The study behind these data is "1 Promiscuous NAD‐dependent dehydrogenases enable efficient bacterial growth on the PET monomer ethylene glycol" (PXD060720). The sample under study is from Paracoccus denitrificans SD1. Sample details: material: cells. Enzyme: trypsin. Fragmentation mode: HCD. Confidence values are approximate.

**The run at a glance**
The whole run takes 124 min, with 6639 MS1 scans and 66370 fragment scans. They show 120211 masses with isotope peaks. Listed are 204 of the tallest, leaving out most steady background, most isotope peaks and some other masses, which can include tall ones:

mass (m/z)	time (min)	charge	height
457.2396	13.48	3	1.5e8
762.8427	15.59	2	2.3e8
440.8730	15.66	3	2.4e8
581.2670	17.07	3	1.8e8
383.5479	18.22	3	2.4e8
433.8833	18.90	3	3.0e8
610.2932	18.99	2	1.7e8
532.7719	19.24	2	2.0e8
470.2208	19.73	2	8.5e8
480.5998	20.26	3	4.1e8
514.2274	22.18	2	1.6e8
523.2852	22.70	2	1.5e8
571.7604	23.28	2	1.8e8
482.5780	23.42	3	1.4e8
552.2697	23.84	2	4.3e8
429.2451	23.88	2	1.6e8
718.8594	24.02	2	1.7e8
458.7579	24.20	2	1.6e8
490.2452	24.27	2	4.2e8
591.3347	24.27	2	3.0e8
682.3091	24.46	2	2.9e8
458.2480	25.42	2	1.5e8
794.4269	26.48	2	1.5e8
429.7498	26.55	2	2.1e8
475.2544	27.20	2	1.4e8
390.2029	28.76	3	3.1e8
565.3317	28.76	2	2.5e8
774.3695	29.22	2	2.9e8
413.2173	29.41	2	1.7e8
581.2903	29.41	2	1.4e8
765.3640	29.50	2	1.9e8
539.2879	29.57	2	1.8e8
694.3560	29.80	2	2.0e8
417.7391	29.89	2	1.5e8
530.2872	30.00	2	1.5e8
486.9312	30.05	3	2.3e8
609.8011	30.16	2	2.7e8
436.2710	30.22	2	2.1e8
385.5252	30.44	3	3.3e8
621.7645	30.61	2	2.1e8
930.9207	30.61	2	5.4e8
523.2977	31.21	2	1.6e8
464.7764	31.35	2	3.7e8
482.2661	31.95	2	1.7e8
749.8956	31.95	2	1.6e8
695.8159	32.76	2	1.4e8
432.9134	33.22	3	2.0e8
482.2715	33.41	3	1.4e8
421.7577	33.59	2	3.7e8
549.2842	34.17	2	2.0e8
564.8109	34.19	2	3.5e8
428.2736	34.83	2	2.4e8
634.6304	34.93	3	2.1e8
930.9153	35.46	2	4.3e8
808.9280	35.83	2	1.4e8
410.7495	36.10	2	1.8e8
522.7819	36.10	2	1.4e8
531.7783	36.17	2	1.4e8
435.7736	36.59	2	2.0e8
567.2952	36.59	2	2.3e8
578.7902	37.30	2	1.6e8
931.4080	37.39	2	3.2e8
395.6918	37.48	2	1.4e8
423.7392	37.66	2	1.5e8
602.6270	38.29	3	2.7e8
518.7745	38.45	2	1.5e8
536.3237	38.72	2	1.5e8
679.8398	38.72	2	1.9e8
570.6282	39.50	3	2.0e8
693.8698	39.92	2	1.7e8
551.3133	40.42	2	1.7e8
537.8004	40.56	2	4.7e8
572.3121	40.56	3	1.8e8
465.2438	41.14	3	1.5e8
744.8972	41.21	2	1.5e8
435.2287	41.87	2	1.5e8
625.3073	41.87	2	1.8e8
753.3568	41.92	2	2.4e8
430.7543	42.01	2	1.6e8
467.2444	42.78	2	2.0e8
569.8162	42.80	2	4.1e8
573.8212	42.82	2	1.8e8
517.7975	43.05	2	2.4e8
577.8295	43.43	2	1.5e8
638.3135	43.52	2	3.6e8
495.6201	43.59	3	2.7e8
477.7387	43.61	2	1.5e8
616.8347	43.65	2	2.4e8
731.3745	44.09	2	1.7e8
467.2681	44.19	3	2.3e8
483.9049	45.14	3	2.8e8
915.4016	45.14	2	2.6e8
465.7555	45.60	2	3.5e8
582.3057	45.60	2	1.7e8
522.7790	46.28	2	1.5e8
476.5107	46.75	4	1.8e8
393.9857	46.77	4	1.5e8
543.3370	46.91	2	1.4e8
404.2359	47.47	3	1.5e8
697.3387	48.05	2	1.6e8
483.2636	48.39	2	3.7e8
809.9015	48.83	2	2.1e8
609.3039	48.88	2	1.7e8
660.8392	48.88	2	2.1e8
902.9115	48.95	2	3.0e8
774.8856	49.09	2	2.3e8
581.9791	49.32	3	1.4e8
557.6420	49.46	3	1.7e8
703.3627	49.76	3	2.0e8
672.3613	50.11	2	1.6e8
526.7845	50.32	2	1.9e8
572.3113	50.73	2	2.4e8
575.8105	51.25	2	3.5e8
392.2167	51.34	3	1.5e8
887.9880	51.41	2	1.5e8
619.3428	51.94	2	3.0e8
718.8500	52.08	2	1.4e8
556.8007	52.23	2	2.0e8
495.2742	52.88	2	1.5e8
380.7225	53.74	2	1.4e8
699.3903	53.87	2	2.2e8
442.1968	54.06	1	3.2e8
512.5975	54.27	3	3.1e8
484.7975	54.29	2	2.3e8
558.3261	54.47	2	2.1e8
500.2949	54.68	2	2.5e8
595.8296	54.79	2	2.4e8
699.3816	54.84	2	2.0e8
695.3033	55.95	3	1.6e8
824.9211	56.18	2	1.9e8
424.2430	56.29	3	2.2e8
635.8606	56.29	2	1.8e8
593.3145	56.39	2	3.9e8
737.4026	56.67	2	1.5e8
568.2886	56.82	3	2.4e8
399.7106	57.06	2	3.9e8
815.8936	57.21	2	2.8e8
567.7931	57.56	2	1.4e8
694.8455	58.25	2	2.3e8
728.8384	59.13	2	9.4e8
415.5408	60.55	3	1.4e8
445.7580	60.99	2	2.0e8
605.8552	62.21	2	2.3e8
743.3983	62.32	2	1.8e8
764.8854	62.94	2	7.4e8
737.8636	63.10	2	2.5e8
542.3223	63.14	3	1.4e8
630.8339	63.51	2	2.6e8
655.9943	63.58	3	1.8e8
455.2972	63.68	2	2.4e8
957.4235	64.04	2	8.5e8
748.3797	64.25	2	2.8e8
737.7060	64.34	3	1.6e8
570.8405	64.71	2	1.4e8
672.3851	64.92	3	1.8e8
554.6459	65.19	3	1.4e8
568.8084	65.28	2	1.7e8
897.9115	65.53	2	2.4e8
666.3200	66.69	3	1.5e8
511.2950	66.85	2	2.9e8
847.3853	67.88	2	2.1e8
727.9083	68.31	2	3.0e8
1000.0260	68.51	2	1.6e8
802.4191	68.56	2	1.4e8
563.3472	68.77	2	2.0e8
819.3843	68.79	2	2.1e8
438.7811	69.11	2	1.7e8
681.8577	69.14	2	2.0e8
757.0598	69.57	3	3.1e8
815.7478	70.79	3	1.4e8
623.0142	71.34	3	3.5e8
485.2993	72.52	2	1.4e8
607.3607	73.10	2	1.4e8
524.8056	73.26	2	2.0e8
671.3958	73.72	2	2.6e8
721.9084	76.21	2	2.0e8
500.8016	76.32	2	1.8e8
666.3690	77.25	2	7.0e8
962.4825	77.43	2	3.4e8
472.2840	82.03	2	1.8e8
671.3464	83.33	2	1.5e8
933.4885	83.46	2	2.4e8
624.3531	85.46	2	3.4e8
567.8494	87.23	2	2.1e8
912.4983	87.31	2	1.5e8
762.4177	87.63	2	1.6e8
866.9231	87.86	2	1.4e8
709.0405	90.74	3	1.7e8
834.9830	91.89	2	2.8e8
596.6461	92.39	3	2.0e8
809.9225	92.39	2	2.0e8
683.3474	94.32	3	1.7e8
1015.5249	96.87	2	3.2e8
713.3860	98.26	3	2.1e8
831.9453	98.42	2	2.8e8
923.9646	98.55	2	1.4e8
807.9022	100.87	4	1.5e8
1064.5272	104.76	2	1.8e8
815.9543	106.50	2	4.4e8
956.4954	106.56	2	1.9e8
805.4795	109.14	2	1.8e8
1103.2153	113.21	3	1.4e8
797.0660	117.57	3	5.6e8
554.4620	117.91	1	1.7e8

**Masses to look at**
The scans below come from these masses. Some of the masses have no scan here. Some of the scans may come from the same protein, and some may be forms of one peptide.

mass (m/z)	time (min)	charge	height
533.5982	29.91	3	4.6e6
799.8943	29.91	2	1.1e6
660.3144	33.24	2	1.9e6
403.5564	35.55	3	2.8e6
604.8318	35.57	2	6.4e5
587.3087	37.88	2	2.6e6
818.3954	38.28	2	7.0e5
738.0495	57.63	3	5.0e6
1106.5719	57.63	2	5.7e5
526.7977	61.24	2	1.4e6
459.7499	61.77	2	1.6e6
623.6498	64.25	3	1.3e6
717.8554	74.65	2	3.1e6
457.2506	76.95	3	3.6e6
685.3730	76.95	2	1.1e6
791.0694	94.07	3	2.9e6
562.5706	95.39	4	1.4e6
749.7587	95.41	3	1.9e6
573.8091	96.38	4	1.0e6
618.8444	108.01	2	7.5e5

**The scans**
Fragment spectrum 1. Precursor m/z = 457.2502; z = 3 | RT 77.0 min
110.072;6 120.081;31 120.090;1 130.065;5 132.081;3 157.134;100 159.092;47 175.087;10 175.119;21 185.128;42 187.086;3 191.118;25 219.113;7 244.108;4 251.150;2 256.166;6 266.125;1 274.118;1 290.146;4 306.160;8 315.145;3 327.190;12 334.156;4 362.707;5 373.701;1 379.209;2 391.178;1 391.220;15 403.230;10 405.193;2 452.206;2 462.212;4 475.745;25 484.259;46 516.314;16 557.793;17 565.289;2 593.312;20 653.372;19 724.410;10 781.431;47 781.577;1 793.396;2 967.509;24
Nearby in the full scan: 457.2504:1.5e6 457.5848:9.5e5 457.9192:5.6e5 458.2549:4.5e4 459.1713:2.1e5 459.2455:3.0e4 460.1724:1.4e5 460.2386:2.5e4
Ions assigned: y1 = 175.119, y2 = 290.146, y4 = 516.314, y5 = 653.372, y5++ = 327.190, y6 = 724.410, y6++ = 362.707, y7 = 781.431, y7++ = 391.220, y9++ = 557.793, y10++ = 593.312, b2 = 185.128, b3 = 256.166, b4 = 403.230, b9 = 967.509, b9++ = 484.259, y8-NH3++ = 475.745, a2 = 157.134, internal AF-CO = 191.118, internal AF = 219.113, internal WG = 244.108, internal HL = 251.150, internal GAH = 266.125, internal FW-CO = 306.160, internal WGA = 315.145, internal FW = 334.156, internal GAHL = 379.209, internal FWG = 391.178, internal AFW = 405.193, internal WGAH = 452.206, internal AFWG = 462.212, imm(H) = 110.072, imm(F) = 120.081, imm(W) = 159.092
Potential peptides:
1) ALAFWGAHLIDR (confidence 99%)
From: 3-methylmercaptopropionyl-CoA dehydrogenase (Pden_2868, A1B608)

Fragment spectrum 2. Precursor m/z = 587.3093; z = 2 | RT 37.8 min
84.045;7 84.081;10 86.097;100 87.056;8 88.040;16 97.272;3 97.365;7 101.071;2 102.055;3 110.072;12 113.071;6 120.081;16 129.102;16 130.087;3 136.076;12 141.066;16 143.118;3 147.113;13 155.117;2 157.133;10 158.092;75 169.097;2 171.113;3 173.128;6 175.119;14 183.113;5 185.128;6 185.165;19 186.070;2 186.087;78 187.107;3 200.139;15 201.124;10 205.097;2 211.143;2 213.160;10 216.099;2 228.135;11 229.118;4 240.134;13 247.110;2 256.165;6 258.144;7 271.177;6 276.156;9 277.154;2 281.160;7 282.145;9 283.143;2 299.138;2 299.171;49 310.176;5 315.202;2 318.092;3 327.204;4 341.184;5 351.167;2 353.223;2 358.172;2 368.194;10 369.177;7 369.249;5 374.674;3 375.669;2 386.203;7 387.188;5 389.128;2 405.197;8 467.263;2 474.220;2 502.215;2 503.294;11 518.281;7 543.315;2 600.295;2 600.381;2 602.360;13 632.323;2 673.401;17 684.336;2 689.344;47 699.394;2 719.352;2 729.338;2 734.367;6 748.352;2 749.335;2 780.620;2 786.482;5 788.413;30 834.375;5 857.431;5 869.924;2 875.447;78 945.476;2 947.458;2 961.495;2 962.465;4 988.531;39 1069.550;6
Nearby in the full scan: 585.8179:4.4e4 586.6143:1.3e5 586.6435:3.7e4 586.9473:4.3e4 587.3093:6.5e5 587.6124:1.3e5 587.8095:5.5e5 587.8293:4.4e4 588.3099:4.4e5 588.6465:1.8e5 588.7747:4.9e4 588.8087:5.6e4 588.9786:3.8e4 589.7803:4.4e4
Ions assigned: y1 = 147.113, y2 = 276.156, y3 = 405.197, y4 = 518.281, y5 = 632.323, y6 = 689.344, y7 = 788.413, y8 = 875.447, y9 = 988.531, b2 = 186.087, b3 = 299.171, b4 = 386.203, y1-H2O = 129.102, y1-NH3 = 130.087, y2-H2O = 258.144, y3-H2O = 387.188, y8-H2O = 857.431, b3-H2O = 281.160, b3-NH3 = 282.145, b4-H2O = 368.194, b4-NH3 = 369.177, b5-H2O = 467.263, a1 = 87.056, a2 = 158.092, a3 = 271.177, internal AL-CO = 157.133, internal SV-H2O = 169.097, internal LS-CO = 173.128, internal LS-H2O = 183.113, internal AL = 185.128, internal SV = 187.107, internal NL-CO = 200.139, internal LS = 201.124, internal NL = 228.135, internal SVGN = 358.172, imm(E-H2O) = 84.045, imm(K-NH3) = 84.081, imm(L/I) = 86.097, imm(E) = 102.055
Potential peptides:
1) NALSVGNLEEK (confidence 99%)
From: 3-methylmercaptopropionyl-CoA dehydrogenase (Pden_2868, A1B608)
Likely interfering peptide: ASDDLAVGGTLR (2+), giving y1 = 175.119, b4 = 389.128, b5 = 502.215, y5 = 503.294, y6 = 602.360, y7 = 673.401, b8 = 729.338, y8 = 786.482

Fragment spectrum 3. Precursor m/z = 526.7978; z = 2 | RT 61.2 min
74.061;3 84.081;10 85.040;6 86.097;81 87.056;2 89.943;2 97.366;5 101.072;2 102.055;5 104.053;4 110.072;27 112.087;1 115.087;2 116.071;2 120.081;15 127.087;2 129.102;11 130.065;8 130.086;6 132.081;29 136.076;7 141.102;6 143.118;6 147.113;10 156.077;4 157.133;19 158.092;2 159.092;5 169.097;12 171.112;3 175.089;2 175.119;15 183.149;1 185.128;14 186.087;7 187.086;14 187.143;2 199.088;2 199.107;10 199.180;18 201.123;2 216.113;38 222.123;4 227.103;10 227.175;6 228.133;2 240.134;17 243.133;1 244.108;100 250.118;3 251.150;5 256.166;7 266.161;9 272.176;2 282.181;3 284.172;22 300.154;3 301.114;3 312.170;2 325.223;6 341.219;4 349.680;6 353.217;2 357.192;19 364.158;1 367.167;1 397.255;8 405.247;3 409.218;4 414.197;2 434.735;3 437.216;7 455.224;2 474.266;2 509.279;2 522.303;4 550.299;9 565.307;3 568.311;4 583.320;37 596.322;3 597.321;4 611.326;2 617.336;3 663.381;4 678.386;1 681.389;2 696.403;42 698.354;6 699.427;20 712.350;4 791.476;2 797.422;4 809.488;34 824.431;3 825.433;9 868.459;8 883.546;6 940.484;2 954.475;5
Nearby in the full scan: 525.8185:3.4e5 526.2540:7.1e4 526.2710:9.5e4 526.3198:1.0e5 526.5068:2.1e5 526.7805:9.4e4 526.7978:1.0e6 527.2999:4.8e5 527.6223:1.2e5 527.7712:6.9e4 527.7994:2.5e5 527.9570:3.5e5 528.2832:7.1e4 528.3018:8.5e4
Ions assigned: y1 = 147.113, y2 = 284.172, y3 = 397.255, y5 = 583.320, y6 = 696.403, y7 = 809.488, y7++ = 405.247, b2 = 244.108, b3 = 357.192, y1-H2O = 129.102, y1-NH3 = 130.086, y2-H2O = 266.161, y5-H2O = 565.307, y6-H2O = 678.386, y7-H2O = 791.476, a2 = 216.113, internal LG-CO = 143.118, internal LG = 171.112, internal LL-CO = 199.180, internal LL = 227.175, internal EL = 243.133, internal LH = 251.150, internal LGE = 300.154, internal GELH = 437.216, imm(K-NH3) = 84.081, imm(L/I) = 86.097, imm(E) = 102.055, imm(H) = 110.072, imm(W) = 159.092
Potential peptides:
1) GWLLGELHK (confidence 99%)
From: 3-methylmercaptopropionyl-CoA dehydrogenase (Pden_2868, A1B608)

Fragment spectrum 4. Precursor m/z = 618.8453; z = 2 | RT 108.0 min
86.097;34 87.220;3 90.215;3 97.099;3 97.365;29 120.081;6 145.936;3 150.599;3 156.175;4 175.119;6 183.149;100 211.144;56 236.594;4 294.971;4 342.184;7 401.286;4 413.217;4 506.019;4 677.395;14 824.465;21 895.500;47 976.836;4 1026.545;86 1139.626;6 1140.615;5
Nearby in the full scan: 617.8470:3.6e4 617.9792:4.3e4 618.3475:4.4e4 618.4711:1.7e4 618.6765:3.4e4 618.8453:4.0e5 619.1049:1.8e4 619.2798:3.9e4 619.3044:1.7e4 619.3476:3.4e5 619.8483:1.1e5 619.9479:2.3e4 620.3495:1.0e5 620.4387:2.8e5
Ions assigned: y1 = 175.119, y3 = 401.286, y5 = 677.395, y6 = 824.465, y7 = 895.500, y8 = 1026.545, y9 = 1139.626, b2 = 211.144, b3 = 342.184, b4 = 413.217, a2 = 183.149, imm(L/I) = 86.097, imm(F) = 120.081
Potential peptides:
1) PIMAFFELIR (confidence 99%)
From: 3-methylmercaptopropionyl-CoA dehydrogenase (Pden_2868, A1B608)

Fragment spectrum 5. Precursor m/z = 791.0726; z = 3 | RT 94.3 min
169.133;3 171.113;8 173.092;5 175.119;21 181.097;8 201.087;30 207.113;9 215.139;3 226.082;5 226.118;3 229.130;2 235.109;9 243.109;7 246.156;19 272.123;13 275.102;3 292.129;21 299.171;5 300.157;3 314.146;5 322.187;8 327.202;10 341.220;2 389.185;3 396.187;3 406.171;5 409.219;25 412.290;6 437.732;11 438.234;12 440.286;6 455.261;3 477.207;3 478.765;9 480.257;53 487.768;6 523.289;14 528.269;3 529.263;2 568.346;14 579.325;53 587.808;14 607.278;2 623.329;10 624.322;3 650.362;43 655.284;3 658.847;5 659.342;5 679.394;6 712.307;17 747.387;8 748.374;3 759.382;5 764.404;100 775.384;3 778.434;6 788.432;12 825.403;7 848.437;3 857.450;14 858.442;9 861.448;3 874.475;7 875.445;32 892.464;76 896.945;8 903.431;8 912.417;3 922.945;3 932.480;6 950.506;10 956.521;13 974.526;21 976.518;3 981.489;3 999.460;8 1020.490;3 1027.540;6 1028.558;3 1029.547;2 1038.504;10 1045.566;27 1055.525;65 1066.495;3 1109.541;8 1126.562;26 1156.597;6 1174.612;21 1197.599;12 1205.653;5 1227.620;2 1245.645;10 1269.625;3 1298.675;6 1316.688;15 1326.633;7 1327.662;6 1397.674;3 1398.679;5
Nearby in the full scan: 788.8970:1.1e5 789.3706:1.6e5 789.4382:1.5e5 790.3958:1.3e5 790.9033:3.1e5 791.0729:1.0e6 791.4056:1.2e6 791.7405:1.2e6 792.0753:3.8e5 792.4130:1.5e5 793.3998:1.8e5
Ions assigned: y1 = 175.119, y2 = 246.156, y3 = 409.219, y4 = 480.257, y5 = 579.325, y6 = 650.362, y7 = 764.404, y8 = 892.464, y9 = 1055.525, y9++ = 528.269, y10 = 1126.562, y11 = 1197.599, y12 = 1326.633, y13 = 1397.674, b2 = 171.113, b4 = 327.202, b5 = 440.286, b6 = 568.346, b8 = 788.432, b10 = 974.526, b11 = 1045.566, b12 = 1174.612, b13 = 1245.645, b14 = 1316.688, y2-NH3 = 229.130, y9-NH3 = 1038.504, y10-NH3 = 1109.541, b9-H2O = 857.450, b9-NH3 = 858.442, b10-H2O = 956.521, b12-H2O = 1156.597, b14-H2O = 1298.675, a5 = 412.290, internal AE-CO = 173.092, internal AE = 201.087, internal AY-CO = 207.113, internal AY = 235.109, internal QN = 243.109, internal AEA = 272.123, internal YQ = 292.129, internal GLQ = 299.171, internal VAE = 300.157, internal QNA = 314.146, internal YQN = 406.171, internal AYQN = 477.207
Potential peptides:
1) IGVGLQGYSVAEAAYQNAVAYAR (confidence 99%)
From: 3-methylmercaptopropionyl-CoA dehydrogenase (Pden_2868, A1B608)

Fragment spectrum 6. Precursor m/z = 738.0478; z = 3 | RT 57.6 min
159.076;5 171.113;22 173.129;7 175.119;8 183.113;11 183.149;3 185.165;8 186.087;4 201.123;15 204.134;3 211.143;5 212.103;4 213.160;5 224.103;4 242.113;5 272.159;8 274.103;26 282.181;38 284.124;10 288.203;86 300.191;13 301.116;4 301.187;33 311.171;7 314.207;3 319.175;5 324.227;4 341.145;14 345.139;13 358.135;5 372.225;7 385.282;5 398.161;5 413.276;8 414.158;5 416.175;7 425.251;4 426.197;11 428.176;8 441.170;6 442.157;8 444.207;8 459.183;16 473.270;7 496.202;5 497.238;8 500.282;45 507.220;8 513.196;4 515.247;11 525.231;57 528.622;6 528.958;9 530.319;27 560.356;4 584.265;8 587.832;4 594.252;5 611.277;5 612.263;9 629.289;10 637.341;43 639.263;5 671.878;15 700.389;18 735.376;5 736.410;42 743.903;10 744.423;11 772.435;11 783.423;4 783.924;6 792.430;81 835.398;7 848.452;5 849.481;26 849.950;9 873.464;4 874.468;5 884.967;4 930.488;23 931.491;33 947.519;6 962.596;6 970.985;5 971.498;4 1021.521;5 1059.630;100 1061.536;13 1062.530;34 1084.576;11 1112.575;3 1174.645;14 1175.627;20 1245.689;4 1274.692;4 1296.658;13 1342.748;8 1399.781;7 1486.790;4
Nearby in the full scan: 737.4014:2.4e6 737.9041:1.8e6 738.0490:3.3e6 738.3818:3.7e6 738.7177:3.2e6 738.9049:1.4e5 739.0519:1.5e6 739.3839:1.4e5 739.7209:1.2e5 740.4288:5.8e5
Ions assigned: y1 = 175.119, y2 = 288.203, y4 = 500.282, y5 = 637.341, y5++ = 319.175, y6 = 736.410, y7++ = 425.251, y9 = 1059.630, y9++ = 530.319, y10++ = 587.832, y11 = 1245.689, y12 = 1342.748, y12++ = 671.878, y13++ = 700.389, y14 = 1486.790, y14++ = 743.903, y15++ = 792.430, y17++ = 884.967, y20++ = 1021.521, b2 = 171.113, b3 = 272.159, b5 = 444.207, b6 = 515.247, b7 = 629.289, y15-H2O++ = 783.423, y15-NH3++ = 783.924, y21-NH3++ = 1062.530, b4-H2O = 311.171, b5-H2O = 426.197, b6-H2O = 497.238, b7-H2O = 611.277, b7-NH3 = 612.263, internal TG = 159.076, internal PL-CO = 183.149, internal IV-CO = 185.165, internal AN = 186.087, internal PL = 211.143, internal NP = 212.103, internal IV = 213.160, internal PSG-H2O = 224.103, internal PSG = 242.113, internal TGD = 274.103, internal PAD = 284.124, internal DAN = 301.116, internal PLI = 324.227, internal GPAD = 341.145, internal TGDA = 345.139, internal GDAN = 358.135, internal PSGPAD = 525.231, internal PLIVH = 560.356
Potential peptides:
1) AVTGDANPSGPADPLIVHPDIR (confidence 99%)
From: 3-methylmercaptopropionyl-CoA dehydrogenase (Pden_2868, A1B608)
Likely interfering peptide: VTVIMGEASLTAPGK (2+), giving b2 = 201.123, y2 = 204.134, b3 = 300.191, y3 = 301.187, y4 = 372.225, b4 = 413.276, y5 = 473.270, y8 = 744.423, y9 = 873.464, y10 = 930.488, y11 = 1061.536

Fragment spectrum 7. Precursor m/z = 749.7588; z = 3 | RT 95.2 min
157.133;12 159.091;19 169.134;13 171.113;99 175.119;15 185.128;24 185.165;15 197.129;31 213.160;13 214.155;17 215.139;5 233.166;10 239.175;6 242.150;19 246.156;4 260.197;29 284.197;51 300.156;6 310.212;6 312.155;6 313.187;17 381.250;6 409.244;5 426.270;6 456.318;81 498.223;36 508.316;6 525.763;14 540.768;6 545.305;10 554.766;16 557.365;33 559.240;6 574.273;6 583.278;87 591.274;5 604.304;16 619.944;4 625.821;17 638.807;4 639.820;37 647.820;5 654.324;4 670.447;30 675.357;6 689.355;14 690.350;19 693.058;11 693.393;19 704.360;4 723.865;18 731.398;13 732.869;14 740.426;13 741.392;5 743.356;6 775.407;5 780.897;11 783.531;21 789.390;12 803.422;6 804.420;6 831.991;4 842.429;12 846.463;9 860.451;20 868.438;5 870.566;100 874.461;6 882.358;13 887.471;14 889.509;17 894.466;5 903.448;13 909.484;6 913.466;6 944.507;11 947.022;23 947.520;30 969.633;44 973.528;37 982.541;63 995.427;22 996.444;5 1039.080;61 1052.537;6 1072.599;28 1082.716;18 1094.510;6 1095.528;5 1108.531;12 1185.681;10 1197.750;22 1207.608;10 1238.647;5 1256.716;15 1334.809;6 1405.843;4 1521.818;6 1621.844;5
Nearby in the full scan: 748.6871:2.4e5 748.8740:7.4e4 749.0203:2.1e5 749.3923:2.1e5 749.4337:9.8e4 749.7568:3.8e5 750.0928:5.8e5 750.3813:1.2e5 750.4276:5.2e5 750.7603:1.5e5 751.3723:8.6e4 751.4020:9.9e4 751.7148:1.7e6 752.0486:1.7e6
Ions assigned: y2 = 260.197, y4 = 456.318, y5 = 557.365, y6 = 670.447, y7 = 783.531, y8 = 870.566, y9 = 969.633, y10 = 1082.716, y11 = 1197.750, y12 = 1334.809, y13 = 1405.843, y15++ = 831.991, y16++ = 889.509, y17++ = 947.022, y18++ = 982.541, y19++ = 1039.080, y19+++ = 693.058, b2 = 171.113, b3 = 284.197, b8 = 842.429, b9 = 913.466, b10++ = 525.763, b11++ = 583.278, b12++ = 639.820, b13++ = 689.355, b14++ = 732.869, y18-H2O++ = 973.528, b11-H2O++ = 574.273, b14-H2O++ = 723.865, b15-NH3++ = 780.897, b17-H2O++ = 887.471, internal LA-CO = 157.133, internal PV-CO = 169.134, internal LA = 185.128, internal VL-CO = 185.165, internal PV = 197.129, internal VL = 213.160, internal LT = 215.139, internal LAD = 300.156, internal PVI = 310.212, y19+++ isotope = 693.393, y17++ isotope = 947.520
Potential peptides:
1) AVLADDKEAHDLVSLLTPVIK (confidence 99%)
From: 3-methylmercaptopropionyl-CoA dehydrogenase (Pden_2868, A1B608)

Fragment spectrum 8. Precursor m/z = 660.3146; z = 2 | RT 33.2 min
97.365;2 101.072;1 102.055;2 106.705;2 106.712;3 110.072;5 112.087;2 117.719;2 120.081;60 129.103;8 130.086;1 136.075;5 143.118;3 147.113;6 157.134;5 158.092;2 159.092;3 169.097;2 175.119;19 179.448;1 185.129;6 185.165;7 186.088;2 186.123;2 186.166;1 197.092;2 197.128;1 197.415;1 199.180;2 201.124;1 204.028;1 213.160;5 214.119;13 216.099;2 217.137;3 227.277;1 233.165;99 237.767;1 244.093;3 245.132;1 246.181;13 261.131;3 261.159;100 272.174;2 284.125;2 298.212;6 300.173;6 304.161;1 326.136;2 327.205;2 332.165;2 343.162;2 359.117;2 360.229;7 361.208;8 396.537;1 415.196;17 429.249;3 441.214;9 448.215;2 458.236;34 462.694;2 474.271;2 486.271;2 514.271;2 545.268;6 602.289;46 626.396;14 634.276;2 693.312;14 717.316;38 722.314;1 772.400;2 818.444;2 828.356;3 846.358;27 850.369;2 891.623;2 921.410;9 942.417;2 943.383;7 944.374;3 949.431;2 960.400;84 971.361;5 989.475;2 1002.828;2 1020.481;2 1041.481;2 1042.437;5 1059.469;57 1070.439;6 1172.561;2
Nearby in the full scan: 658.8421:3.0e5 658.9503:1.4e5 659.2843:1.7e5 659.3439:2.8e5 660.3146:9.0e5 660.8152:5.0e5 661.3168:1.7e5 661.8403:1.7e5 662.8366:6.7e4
Ions assigned: y1 = 175.119, y2 = 304.161, y4 = 458.236, y5 = 545.268, y6 = 602.289, y7 = 717.316, y8 = 846.358, y9 = 960.400, y10 = 1059.469, y11 = 1172.561, b2 = 261.159, b3 = 360.229, b4 = 474.271, y1-NH3 = 158.092, y4-NH3 = 441.214, y8-H2O = 828.356, y9-NH3 = 943.383, y10-NH3 = 1042.437, b9-NH3 = 942.417, a2 = 233.165, internal LV-CO = 185.165, internal VN-CO = 186.123, internal LV = 213.160, internal VN = 214.119, internal NE-CO = 216.099, internal NE = 244.093, internal PGE = 284.125, internal LVN = 327.205, internal VNE = 343.162, internal NED = 359.117, imm(E) = 102.055, imm(R-NH3) = 112.087, imm(F) = 120.081
Potential peptides:
1) FLVNEDGSPGER (confidence 99%)
From: 3-methylmercaptopropionyl-CoA dehydrogenase (Pden_2868, A1B608)

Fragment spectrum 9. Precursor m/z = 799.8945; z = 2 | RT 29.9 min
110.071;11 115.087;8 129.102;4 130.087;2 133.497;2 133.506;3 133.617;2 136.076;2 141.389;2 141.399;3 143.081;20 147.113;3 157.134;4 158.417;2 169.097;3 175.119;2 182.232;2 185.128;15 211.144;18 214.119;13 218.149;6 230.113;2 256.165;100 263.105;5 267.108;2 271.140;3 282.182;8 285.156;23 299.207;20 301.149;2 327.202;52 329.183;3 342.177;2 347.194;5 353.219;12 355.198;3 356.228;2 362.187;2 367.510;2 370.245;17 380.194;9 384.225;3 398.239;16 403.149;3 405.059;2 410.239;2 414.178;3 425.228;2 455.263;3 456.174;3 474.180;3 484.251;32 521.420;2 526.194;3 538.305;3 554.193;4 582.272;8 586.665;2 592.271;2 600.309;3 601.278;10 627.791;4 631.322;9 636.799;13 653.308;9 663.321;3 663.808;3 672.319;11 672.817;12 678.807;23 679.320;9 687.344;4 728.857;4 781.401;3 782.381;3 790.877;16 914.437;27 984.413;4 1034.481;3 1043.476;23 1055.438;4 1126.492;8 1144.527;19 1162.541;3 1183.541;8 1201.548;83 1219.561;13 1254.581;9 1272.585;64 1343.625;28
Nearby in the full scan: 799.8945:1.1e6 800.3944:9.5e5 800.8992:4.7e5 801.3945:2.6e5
Ions assigned: y1 = 147.113, y2 = 218.149, y3 = 347.194, y4 = 484.251, y5 = 631.322, y8 = 914.437, y9 = 1043.476, y10 = 1144.527, y11 = 1201.548, y11++ = 601.278, y12 = 1272.585, y12++ = 636.799, y13 = 1343.625, y13++ = 672.319, y14++ = 728.857, b2 = 143.081, b3 = 256.165, b4 = 327.202, b5 = 398.239, b6 = 455.263, y1-H2O = 129.102, y1-NH3 = 130.087, y3-H2O = 329.183, y7-H2O = 781.401, y11-H2O = 1183.541, y11-H2O++ = 592.271, y12-H2O = 1254.581, y12-H2O++ = 627.791, y13-NH3++ = 663.808, b7-H2O = 538.305, a2 = 115.087, a4 = 299.207, a5 = 370.245, internal AL-CO = 157.134, internal PA = 169.097, internal AL = 185.128, internal AGT = 230.113, internal HE = 267.108, internal AAGT = 301.149, internal GTED = 403.149, internal FHE = 414.178, internal PAFHEA = 653.308, imm(H) = 110.071, y13++ isotope = 672.817
Potential peptides:
1) AALAAGTEDPAFHEAK (confidence 99%)
From: 3-methylmercaptopropionyl-CoA dehydrogenase (Pden_2868, A1B608)

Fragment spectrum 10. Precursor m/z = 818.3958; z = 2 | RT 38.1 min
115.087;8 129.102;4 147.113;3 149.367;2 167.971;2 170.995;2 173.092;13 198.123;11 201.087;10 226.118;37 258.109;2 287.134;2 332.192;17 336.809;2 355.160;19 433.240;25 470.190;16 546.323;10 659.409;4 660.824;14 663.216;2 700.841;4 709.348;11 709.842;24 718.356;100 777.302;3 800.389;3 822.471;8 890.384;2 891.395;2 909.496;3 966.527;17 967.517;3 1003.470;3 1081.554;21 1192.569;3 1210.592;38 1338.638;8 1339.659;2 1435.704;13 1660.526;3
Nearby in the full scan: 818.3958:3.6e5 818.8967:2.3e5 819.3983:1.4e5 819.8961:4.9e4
Ions assigned: y1 = 147.113, y3 = 332.192, y4 = 433.240, y5 = 546.323, y6 = 659.409, y7 = 822.471, y8 = 909.496, y9 = 966.527, y10 = 1081.554, y11 = 1210.592, y13 = 1435.704, y13++ = 718.356, b2 = 201.087, y1-H2O = 129.102, y12-H2O++ = 660.824, y13-H2O++ = 709.348, y13-NH3++ = 709.842, a2 = 173.092, internal PQ-CO = 198.123, internal PQ = 226.118, internal QE = 258.109, internal TGQ = 287.134, internal EPQ = 355.160, internal PQED = 470.190
Potential peptides:
1) AEPQEDGSYLITGQK (confidence 99%)
From: 3-methylmercaptopropionyl-CoA dehydrogenase (Pden_2868, A1B608)

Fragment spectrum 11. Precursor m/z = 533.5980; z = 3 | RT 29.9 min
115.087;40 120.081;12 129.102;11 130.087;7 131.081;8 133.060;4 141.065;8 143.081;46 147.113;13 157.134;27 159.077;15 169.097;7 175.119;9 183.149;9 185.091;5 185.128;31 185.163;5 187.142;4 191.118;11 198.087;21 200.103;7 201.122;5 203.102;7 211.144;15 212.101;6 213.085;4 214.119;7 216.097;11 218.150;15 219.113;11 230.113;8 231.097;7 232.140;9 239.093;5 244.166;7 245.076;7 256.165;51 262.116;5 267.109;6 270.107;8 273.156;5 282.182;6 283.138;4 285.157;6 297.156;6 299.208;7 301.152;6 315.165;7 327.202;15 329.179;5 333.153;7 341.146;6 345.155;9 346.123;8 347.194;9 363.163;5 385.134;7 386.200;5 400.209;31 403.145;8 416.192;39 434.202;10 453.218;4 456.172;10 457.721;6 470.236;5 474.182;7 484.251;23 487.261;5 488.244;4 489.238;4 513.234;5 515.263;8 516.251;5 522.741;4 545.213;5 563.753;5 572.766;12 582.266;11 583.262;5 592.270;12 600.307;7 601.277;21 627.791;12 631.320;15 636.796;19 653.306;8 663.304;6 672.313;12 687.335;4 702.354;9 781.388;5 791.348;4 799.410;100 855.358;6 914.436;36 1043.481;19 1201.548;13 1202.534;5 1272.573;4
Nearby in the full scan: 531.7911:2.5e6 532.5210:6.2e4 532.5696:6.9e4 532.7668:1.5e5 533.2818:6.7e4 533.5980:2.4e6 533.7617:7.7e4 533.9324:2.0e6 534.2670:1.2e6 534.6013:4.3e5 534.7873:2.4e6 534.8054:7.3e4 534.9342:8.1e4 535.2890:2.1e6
Same neutral mass as scan 9, in a different charge state and at about the same time. Recurring here: scan 9's y4, y5, y8, y9, y11, y11++, y12++ and y13++.
Ions assigned: y1 = 147.113, y2 = 218.150, y3 = 347.194, y4 = 484.251, y5 = 631.320, y6 = 702.354, y7 = 799.410, y7++ = 400.209, y8 = 914.436, y8++ = 457.721, y9 = 1043.481, y10++ = 572.766, y11 = 1201.548, y11++ = 601.277, y12++ = 636.796, y13++ = 672.313, b2 = 143.081, b3 = 256.165, b4 = 327.202, y1-H2O = 129.102, y1-NH3 = 130.087, y2-NH3 = 201.122, y3-H2O = 329.179, y9-H2O++ = 513.234, y11-H2O++ = 592.270, y12-H2O++ = 627.791, y13-H2O++ = 663.304, a2 = 115.087, a4 = 299.208, internal GT-CO = 131.081, internal GT-H2O = 141.065, internal AL-CO = 157.134, internal GT = 159.077, internal PA = 169.097, internal DP-CO = 185.091, internal AL = 185.128, internal AF-CO = 191.118, internal AAG = 200.103, internal TE-CO = 203.102, internal AGT-H2O = 212.101, internal DP = 213.085, internal AF = 219.113, internal AGT = 230.113, internal TE = 231.097, internal ED = 245.076, internal HE = 267.109, internal AAGT = 301.152, internal TED = 346.123, internal GTED = 403.145, internal PAFHE = 582.266, internal PAFHEA = 653.306, imm(F) = 120.081
Potential peptides:
1) AALAAGTEDPAFHEAK (confidence 99%)
From: 3-methylmercaptopropionyl-CoA dehydrogenase (Pden_2868, A1B608)

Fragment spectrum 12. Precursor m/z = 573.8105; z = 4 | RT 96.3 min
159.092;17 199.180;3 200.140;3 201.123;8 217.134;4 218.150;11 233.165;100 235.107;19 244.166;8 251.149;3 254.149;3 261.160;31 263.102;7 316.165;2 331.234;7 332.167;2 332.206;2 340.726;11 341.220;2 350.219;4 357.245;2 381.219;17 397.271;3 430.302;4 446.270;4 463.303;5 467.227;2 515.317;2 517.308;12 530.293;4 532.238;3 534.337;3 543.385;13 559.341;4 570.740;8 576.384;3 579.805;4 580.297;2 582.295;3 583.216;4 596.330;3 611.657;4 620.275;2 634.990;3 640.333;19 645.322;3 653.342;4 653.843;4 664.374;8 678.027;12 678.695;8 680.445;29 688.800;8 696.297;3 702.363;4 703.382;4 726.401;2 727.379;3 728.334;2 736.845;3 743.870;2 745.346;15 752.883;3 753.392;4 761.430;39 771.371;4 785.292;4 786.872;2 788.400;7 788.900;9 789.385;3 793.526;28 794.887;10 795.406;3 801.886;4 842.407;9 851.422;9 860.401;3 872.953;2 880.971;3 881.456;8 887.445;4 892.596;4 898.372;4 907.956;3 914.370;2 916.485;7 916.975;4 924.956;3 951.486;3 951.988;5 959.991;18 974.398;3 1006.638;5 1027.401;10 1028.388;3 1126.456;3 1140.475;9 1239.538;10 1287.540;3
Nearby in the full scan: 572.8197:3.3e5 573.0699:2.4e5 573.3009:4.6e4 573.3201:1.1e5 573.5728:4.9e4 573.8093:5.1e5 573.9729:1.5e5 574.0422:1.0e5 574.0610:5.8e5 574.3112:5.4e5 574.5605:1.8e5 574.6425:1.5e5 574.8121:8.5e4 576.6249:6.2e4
Ions assigned: y2 = 218.150, y3 = 331.234, y4 = 430.302, y5 = 543.385, y6 = 680.445, y6++ = 340.726, y7 = 793.526, y7++ = 397.271, y8 = 892.596, y9 = 1006.638, y12+++ = 446.270, y13++ = 726.401, y14+++ = 530.293, y17++ = 916.485, y18++ = 959.991, y18+++ = 640.333, y19+++ = 678.027, b2 = 261.160, y2-H2O = 200.140, y2-NH3 = 201.123, y10-NH3++ = 559.341, y17-NH3++ = 907.956, y18-NH3++ = 951.486, a2 = 233.165, internal IH = 251.149, internal VIH = 350.219, internal VIHL = 463.303, y18-NH3++ isotope = 951.988
Potential peptides:
1) IFISAGDHDMAQNVIHLVLAK (confidence 99%)
From: 3-methylmercaptopropionyl-CoA dehydrogenase (Pden_2868, A1B608)
Likely interfering peptide: DPTFALGSAVPFALSAR (3+), giving y5 = 517.308, b5 = 532.238, b6 = 645.322, y6 = 664.374, y7 = 761.430

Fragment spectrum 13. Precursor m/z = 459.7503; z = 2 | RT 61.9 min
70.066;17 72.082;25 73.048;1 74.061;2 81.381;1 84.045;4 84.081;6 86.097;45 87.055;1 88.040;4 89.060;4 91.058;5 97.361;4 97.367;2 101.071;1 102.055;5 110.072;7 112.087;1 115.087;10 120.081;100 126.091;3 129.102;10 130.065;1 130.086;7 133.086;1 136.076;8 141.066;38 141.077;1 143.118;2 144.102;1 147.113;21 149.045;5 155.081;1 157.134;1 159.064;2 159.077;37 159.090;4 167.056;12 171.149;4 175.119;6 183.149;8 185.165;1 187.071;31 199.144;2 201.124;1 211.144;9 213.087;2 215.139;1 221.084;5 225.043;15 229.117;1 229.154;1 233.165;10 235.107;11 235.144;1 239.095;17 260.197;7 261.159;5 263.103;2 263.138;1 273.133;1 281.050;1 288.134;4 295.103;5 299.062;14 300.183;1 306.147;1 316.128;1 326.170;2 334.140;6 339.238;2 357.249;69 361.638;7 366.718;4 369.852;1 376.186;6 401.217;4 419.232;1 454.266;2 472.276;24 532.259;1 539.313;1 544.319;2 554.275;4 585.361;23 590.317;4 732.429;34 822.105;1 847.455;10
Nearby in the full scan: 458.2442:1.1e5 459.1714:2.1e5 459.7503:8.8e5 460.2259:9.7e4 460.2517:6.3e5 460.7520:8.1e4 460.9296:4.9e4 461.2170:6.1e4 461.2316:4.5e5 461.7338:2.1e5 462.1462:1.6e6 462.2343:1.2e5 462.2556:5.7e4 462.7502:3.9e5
Ions assigned: y1 = 147.113, y2 = 260.197, y3 = 357.249, y4 = 472.276, y5 = 585.361, y6 = 732.429, y6++ = 366.718, y7 = 847.455, b2 = 187.071, b3 = 334.140, y1-H2O = 129.102, y1-NH3 = 130.086, y3-H2O = 339.238, y4-H2O = 454.266, b3-H2O = 316.128, a2 = 159.077, a3 = 306.147, internal PL-CO = 183.149, internal LD-CO = 201.124, internal PL = 211.144, internal DP = 213.087, internal LD = 229.117, internal FL-CO = 233.165, internal DF-CO = 235.107, internal FL = 261.159, internal DF = 263.103, internal LDP = 326.170, internal DFL = 376.186, imm(P) = 70.066, imm(K-NH3) = 84.081, imm(L/I) = 86.097, imm(D) = 88.040, imm(F) = 120.081
Potential peptides:
1) ADFLDPLK (confidence 99%)
From: 3-methylmercaptopropionyl-CoA dehydrogenase (Pden_2868, A1B608)

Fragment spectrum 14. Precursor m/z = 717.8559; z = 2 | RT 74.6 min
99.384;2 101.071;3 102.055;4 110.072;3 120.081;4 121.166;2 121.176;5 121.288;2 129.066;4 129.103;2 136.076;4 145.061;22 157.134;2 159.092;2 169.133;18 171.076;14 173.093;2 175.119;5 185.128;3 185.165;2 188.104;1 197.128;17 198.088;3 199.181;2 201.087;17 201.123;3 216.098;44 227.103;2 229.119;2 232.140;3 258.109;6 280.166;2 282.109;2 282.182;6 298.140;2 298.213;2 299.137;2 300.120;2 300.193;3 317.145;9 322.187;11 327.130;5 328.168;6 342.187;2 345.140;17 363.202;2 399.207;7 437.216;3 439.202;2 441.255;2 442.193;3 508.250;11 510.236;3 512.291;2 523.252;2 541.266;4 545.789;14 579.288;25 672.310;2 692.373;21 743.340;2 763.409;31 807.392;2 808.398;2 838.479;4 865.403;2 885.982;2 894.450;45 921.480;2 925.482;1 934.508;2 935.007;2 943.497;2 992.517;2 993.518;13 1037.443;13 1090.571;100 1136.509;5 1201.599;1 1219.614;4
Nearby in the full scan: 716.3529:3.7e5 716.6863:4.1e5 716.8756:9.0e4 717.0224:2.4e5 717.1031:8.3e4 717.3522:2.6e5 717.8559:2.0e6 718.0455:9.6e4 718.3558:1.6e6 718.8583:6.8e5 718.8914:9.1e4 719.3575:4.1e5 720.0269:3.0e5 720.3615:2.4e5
Ions assigned: y2 = 322.187, y3 = 437.216, y4 = 508.250, y5 = 579.288, y6 = 692.373, y7 = 763.409, y8 = 894.450, y9 = 993.518, y10 = 1090.571, y10++ = 545.789, y11 = 1219.614, b2 = 145.061, b3 = 216.098, b4 = 345.140, b5 = 442.193, b6 = 541.266, b8 = 743.340, y11-H2O = 1201.599, b3-H2O = 198.088, b4-H2O = 327.130, b6-H2O = 523.252, a3 = 188.104, a4 = 317.145, internal GA-CO = 101.071, internal GA = 129.066, internal AL-CO = 157.134, internal PV-CO = 169.133, internal AE-CO = 173.093, internal AL = 185.128, internal PV = 197.128, internal AE = 201.087, internal EP = 227.103, internal GAE = 258.109, internal AEP = 298.140, internal PVM = 328.168, internal PVMA = 399.207, internal PVMAL = 512.291, imm(E) = 102.055, imm(F) = 120.081
Potential peptides:
1) SGAEPVMALAADRF (confidence 99%)
From: 3-methylmercaptopropionyl-CoA dehydrogenase (Pden_2868, A1B608)

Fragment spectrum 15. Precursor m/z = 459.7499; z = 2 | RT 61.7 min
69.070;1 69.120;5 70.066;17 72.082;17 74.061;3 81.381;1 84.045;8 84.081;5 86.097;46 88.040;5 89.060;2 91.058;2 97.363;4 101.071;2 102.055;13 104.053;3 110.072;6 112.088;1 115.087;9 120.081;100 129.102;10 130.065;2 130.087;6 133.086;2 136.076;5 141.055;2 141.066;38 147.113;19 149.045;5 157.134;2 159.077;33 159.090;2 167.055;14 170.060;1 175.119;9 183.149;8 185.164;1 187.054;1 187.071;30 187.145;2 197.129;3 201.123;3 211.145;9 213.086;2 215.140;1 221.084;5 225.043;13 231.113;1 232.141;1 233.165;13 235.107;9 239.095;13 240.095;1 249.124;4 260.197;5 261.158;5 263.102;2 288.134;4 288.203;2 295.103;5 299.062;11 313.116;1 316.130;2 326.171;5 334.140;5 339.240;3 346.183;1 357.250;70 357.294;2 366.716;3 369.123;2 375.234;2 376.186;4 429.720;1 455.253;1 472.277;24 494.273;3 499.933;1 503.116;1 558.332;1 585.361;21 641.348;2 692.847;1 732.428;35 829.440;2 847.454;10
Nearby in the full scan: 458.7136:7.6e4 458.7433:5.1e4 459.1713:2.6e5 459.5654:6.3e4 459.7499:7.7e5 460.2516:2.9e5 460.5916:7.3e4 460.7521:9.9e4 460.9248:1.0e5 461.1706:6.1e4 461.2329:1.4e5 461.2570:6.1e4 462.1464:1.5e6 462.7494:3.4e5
The same precursor as scan 13 and at about the same time. Recurring here: that scan's y1, y2, y3, y4, y5, y6, y6++ and y7.
Ions assigned: y1 = 147.113, y2 = 260.197, y3 = 357.250, y4 = 472.277, y5 = 585.361, y6 = 732.428, y6++ = 366.716, y7 = 847.454, b2 = 187.071, b3 = 334.140, y1-H2O = 129.102, y1-NH3 = 130.087, y3-H2O = 339.240, y4-NH3 = 455.253, y7-H2O = 829.440, b3-H2O = 316.130, a2 = 159.077, internal PL-CO = 183.149, internal PL = 211.145, internal DP = 213.086, internal FL-CO = 233.165, internal DF-CO = 235.107, internal FL = 261.158, internal DF = 263.102, internal LDP = 326.171, internal DFL = 376.186, imm(P) = 70.066, imm(K-NH3) = 84.081, imm(L/I) = 86.097, imm(D) = 88.040, imm(F) = 120.081
Potential peptides:
1) ADFLDPLK (confidence 99%)
From: 3-methylmercaptopropionyl-CoA dehydrogenase (Pden_2868, A1B608)

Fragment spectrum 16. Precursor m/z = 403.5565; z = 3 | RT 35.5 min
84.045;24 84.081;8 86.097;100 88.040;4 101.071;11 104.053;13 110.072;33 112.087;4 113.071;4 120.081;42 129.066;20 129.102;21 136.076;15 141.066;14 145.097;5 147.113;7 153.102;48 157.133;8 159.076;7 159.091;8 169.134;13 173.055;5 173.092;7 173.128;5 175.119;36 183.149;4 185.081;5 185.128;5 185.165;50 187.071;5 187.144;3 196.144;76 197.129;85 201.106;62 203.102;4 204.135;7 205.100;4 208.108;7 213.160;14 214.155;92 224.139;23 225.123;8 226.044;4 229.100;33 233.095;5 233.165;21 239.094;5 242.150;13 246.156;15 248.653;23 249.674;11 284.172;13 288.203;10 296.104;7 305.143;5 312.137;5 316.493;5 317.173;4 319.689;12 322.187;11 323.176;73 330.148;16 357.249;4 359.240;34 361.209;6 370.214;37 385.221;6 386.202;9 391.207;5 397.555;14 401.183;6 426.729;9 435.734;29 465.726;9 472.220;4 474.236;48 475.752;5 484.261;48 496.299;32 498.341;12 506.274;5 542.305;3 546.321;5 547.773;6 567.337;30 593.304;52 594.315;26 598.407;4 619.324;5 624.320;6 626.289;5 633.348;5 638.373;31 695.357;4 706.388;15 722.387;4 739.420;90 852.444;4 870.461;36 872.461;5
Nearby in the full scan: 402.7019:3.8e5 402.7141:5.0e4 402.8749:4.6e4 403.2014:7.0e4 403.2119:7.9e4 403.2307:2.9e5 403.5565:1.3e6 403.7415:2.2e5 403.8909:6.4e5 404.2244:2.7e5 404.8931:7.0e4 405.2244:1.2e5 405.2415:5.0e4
Ions assigned: y1 = 175.119, y2 = 246.156, y3 = 359.240, y4 = 496.299, y4++ = 248.653, y5 = 567.337, y5++ = 284.172, y6 = 638.373, y6++ = 319.689, y7 = 739.420, y7++ = 370.214, y8 = 870.461, y8++ = 435.734, y9++ = 484.261, y9+++ = 323.176, b2 = 242.150, y7-NH3 = 722.387, y7-H2O++ = 361.209, y8-H2O = 852.444, y8-H2O++ = 426.729, y9-NH3++ = 475.752, b2-H2O = 224.139, b2-NH3 = 225.123, b6-H2O = 624.320, b7-H2O = 695.357, a1 = 101.071, a2 = 214.155, precursor-H2O+++ = 397.555, internal TA-CO = 145.097, internal LA-CO = 157.133, internal TA = 173.092, internal LA = 185.128, internal PM-CO = 201.106, internal MT-CO = 205.100, internal PM = 229.100, internal MT = 233.095, internal PMT-H2O = 312.137, internal AHL = 322.187, internal PMT = 330.148, internal PMTA = 401.183, internal PMTAA = 472.220, imm(Q-NH3) = 84.045, imm(L/I) = 86.097, imm(M) = 104.053, imm(H) = 110.072, imm(R-NH3) = 112.087
Potential peptides:
1) QLPMTAAHLAR (confidence 99%)
From: 3-methylmercaptopropionyl-CoA dehydrogenase (Pden_2868, A1B608)

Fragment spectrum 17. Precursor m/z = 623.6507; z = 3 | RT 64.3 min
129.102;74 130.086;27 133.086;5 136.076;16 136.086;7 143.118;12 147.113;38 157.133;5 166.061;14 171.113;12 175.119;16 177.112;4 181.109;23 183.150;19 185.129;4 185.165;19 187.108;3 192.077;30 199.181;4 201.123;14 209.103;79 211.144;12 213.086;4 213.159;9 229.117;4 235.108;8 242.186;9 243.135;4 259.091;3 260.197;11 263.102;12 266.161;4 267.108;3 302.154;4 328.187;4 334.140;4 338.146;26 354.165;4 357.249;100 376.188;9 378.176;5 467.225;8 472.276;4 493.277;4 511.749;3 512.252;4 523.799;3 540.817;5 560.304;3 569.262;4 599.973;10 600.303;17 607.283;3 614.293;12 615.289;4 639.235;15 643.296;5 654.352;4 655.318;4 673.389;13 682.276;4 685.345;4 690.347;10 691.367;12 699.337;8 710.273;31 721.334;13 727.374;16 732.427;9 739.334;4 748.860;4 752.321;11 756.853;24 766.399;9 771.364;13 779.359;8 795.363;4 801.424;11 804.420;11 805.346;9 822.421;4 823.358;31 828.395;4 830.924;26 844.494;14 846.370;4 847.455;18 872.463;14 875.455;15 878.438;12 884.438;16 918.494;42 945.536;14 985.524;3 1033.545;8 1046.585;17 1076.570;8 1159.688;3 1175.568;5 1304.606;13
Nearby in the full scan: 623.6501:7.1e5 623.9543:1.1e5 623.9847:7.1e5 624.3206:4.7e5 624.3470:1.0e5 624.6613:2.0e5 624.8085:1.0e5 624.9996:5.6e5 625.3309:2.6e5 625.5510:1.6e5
Relative to scan 13, this peptide measures about 950.44 Da heavier. Shared peaks include that scan's y1, y2, y3, y4, y6 and y7.
Ions assigned: y1 = 147.113, y2 = 260.197, y3 = 357.249, y4 = 472.276, y6 = 732.427, y7 = 847.455, y8 = 918.494, y9 = 1046.585, y9++ = 523.799, y14++ = 766.399, y15++ = 830.924, y16+++ = 599.973, b2 = 209.103, b3 = 338.146, b6 = 639.235, b7 = 710.273, b8 = 823.358, b10++ = 511.749, b11++ = 569.262, b13++ = 699.337, b14++ = 756.853, y1-H2O = 129.102, y1-NH3 = 130.086, y2-H2O = 242.186, b8-H2O = 805.346, b9-H2O++ = 467.225, a2 = 181.109, a7 = 682.276, a8 = 795.363, internal AL-CO = 157.133, internal PL-CO = 183.150, internal AL = 185.129, internal LD-CO = 201.123, internal PL = 211.144, internal DP = 213.086, internal LD = 229.117, internal HE = 267.108, internal ADF = 334.140, b10++ isotope = 512.252, y16+++ isotope = 600.303
Potential peptides:
1) AHEGDEALKADFLDPLK (confidence 99%)
From: 3-methylmercaptopropionyl-CoA dehydrogenase (Pden_2868, A1B608)
Likely interfering peptide: FDLAFDHLAAK (2+), giving b2 = 263.102, b3 = 376.188, y6 = 654.352, y7 = 801.424, y8 = 872.463

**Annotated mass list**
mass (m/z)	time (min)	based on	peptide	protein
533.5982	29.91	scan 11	AALAAGTEDPAFHEAK	3-methylmercaptopropionyl-CoA dehydrogenase (A1B608)
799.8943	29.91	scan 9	AALAAGTEDPAFHEAK	3-methylmercaptopropionyl-CoA dehydrogenase (A1B608)
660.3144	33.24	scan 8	FLVNEDGSPGER	3-methylmercaptopropionyl-CoA dehydrogenase (A1B608)
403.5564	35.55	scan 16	QLPMTAAHLAR	3-methylmercaptopropionyl-CoA dehydrogenase (A1B608)
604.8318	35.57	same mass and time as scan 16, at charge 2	QLPMTAAHLAR	3-methylmercaptopropionyl-CoA dehydrogenase (A1B608)
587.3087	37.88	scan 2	NALSVGNLEEK	3-methylmercaptopropionyl-CoA dehydrogenase (A1B608)
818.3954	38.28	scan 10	AEPQEDGSYLITGQK	3-methylmercaptopropionyl-CoA dehydrogenase (A1B608)
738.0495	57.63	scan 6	AVTGDANPSGPADPLIVHPDIR	3-methylmercaptopropionyl-CoA dehydrogenase (A1B608)
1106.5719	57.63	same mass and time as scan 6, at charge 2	AVTGDANPSGPADPLIVHPDIR	3-methylmercaptopropionyl-CoA dehydrogenase (A1B608)
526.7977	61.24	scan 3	GWLLGELHK	3-methylmercaptopropionyl-CoA dehydrogenase (A1B608)
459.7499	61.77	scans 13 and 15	ADFLDPLK	3-methylmercaptopropionyl-CoA dehydrogenase (A1B608)
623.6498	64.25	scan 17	AHEGDEALKADFLDPLK	3-methylmercaptopropionyl-CoA dehydrogenase (A1B608)
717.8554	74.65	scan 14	SGAEPVMALAADRF	3-methylmercaptopropionyl-CoA dehydrogenase (A1B608)
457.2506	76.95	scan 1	ALAFWGAHLIDR	3-methylmercaptopropionyl-CoA dehydrogenase (A1B608)
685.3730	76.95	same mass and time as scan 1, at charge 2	ALAFWGAHLIDR	3-methylmercaptopropionyl-CoA dehydrogenase (A1B608)
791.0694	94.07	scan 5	IGVGLQGYSVAEAAYQNAVAYAR	3-methylmercaptopropionyl-CoA dehydrogenase (A1B608)
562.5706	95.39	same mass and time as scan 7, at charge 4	AVLADDKEAHDLVSLLTPVIK	3-methylmercaptopropionyl-CoA dehydrogenase (A1B608)
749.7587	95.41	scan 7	AVLADDKEAHDLVSLLTPVIK	3-methylmercaptopropionyl-CoA dehydrogenase (A1B608)
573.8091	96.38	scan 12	IFISAGDHDMAQNVIHLVLAK	3-methylmercaptopropionyl-CoA dehydrogenase (A1B608)
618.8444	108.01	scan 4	PIMAFFELIR	3-methylmercaptopropionyl-CoA dehydrogenase (A1B608)

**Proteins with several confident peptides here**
- Scans 1, 2, 3, 4, 5, 6, 7, 8, 9, 10, 11, 12, 13, 14, 15, 16 and 17: 15 peptides of 3-methylmercaptopropionyl-CoA dehydrogenase (Pden_2868, A1B608). These scans cover residues 179-214, 233-255, 273-281, 295-317, 324-345, 360-392, 457-466, 471-487, 540-555, 566-576 and 579-592 of its 592 residues.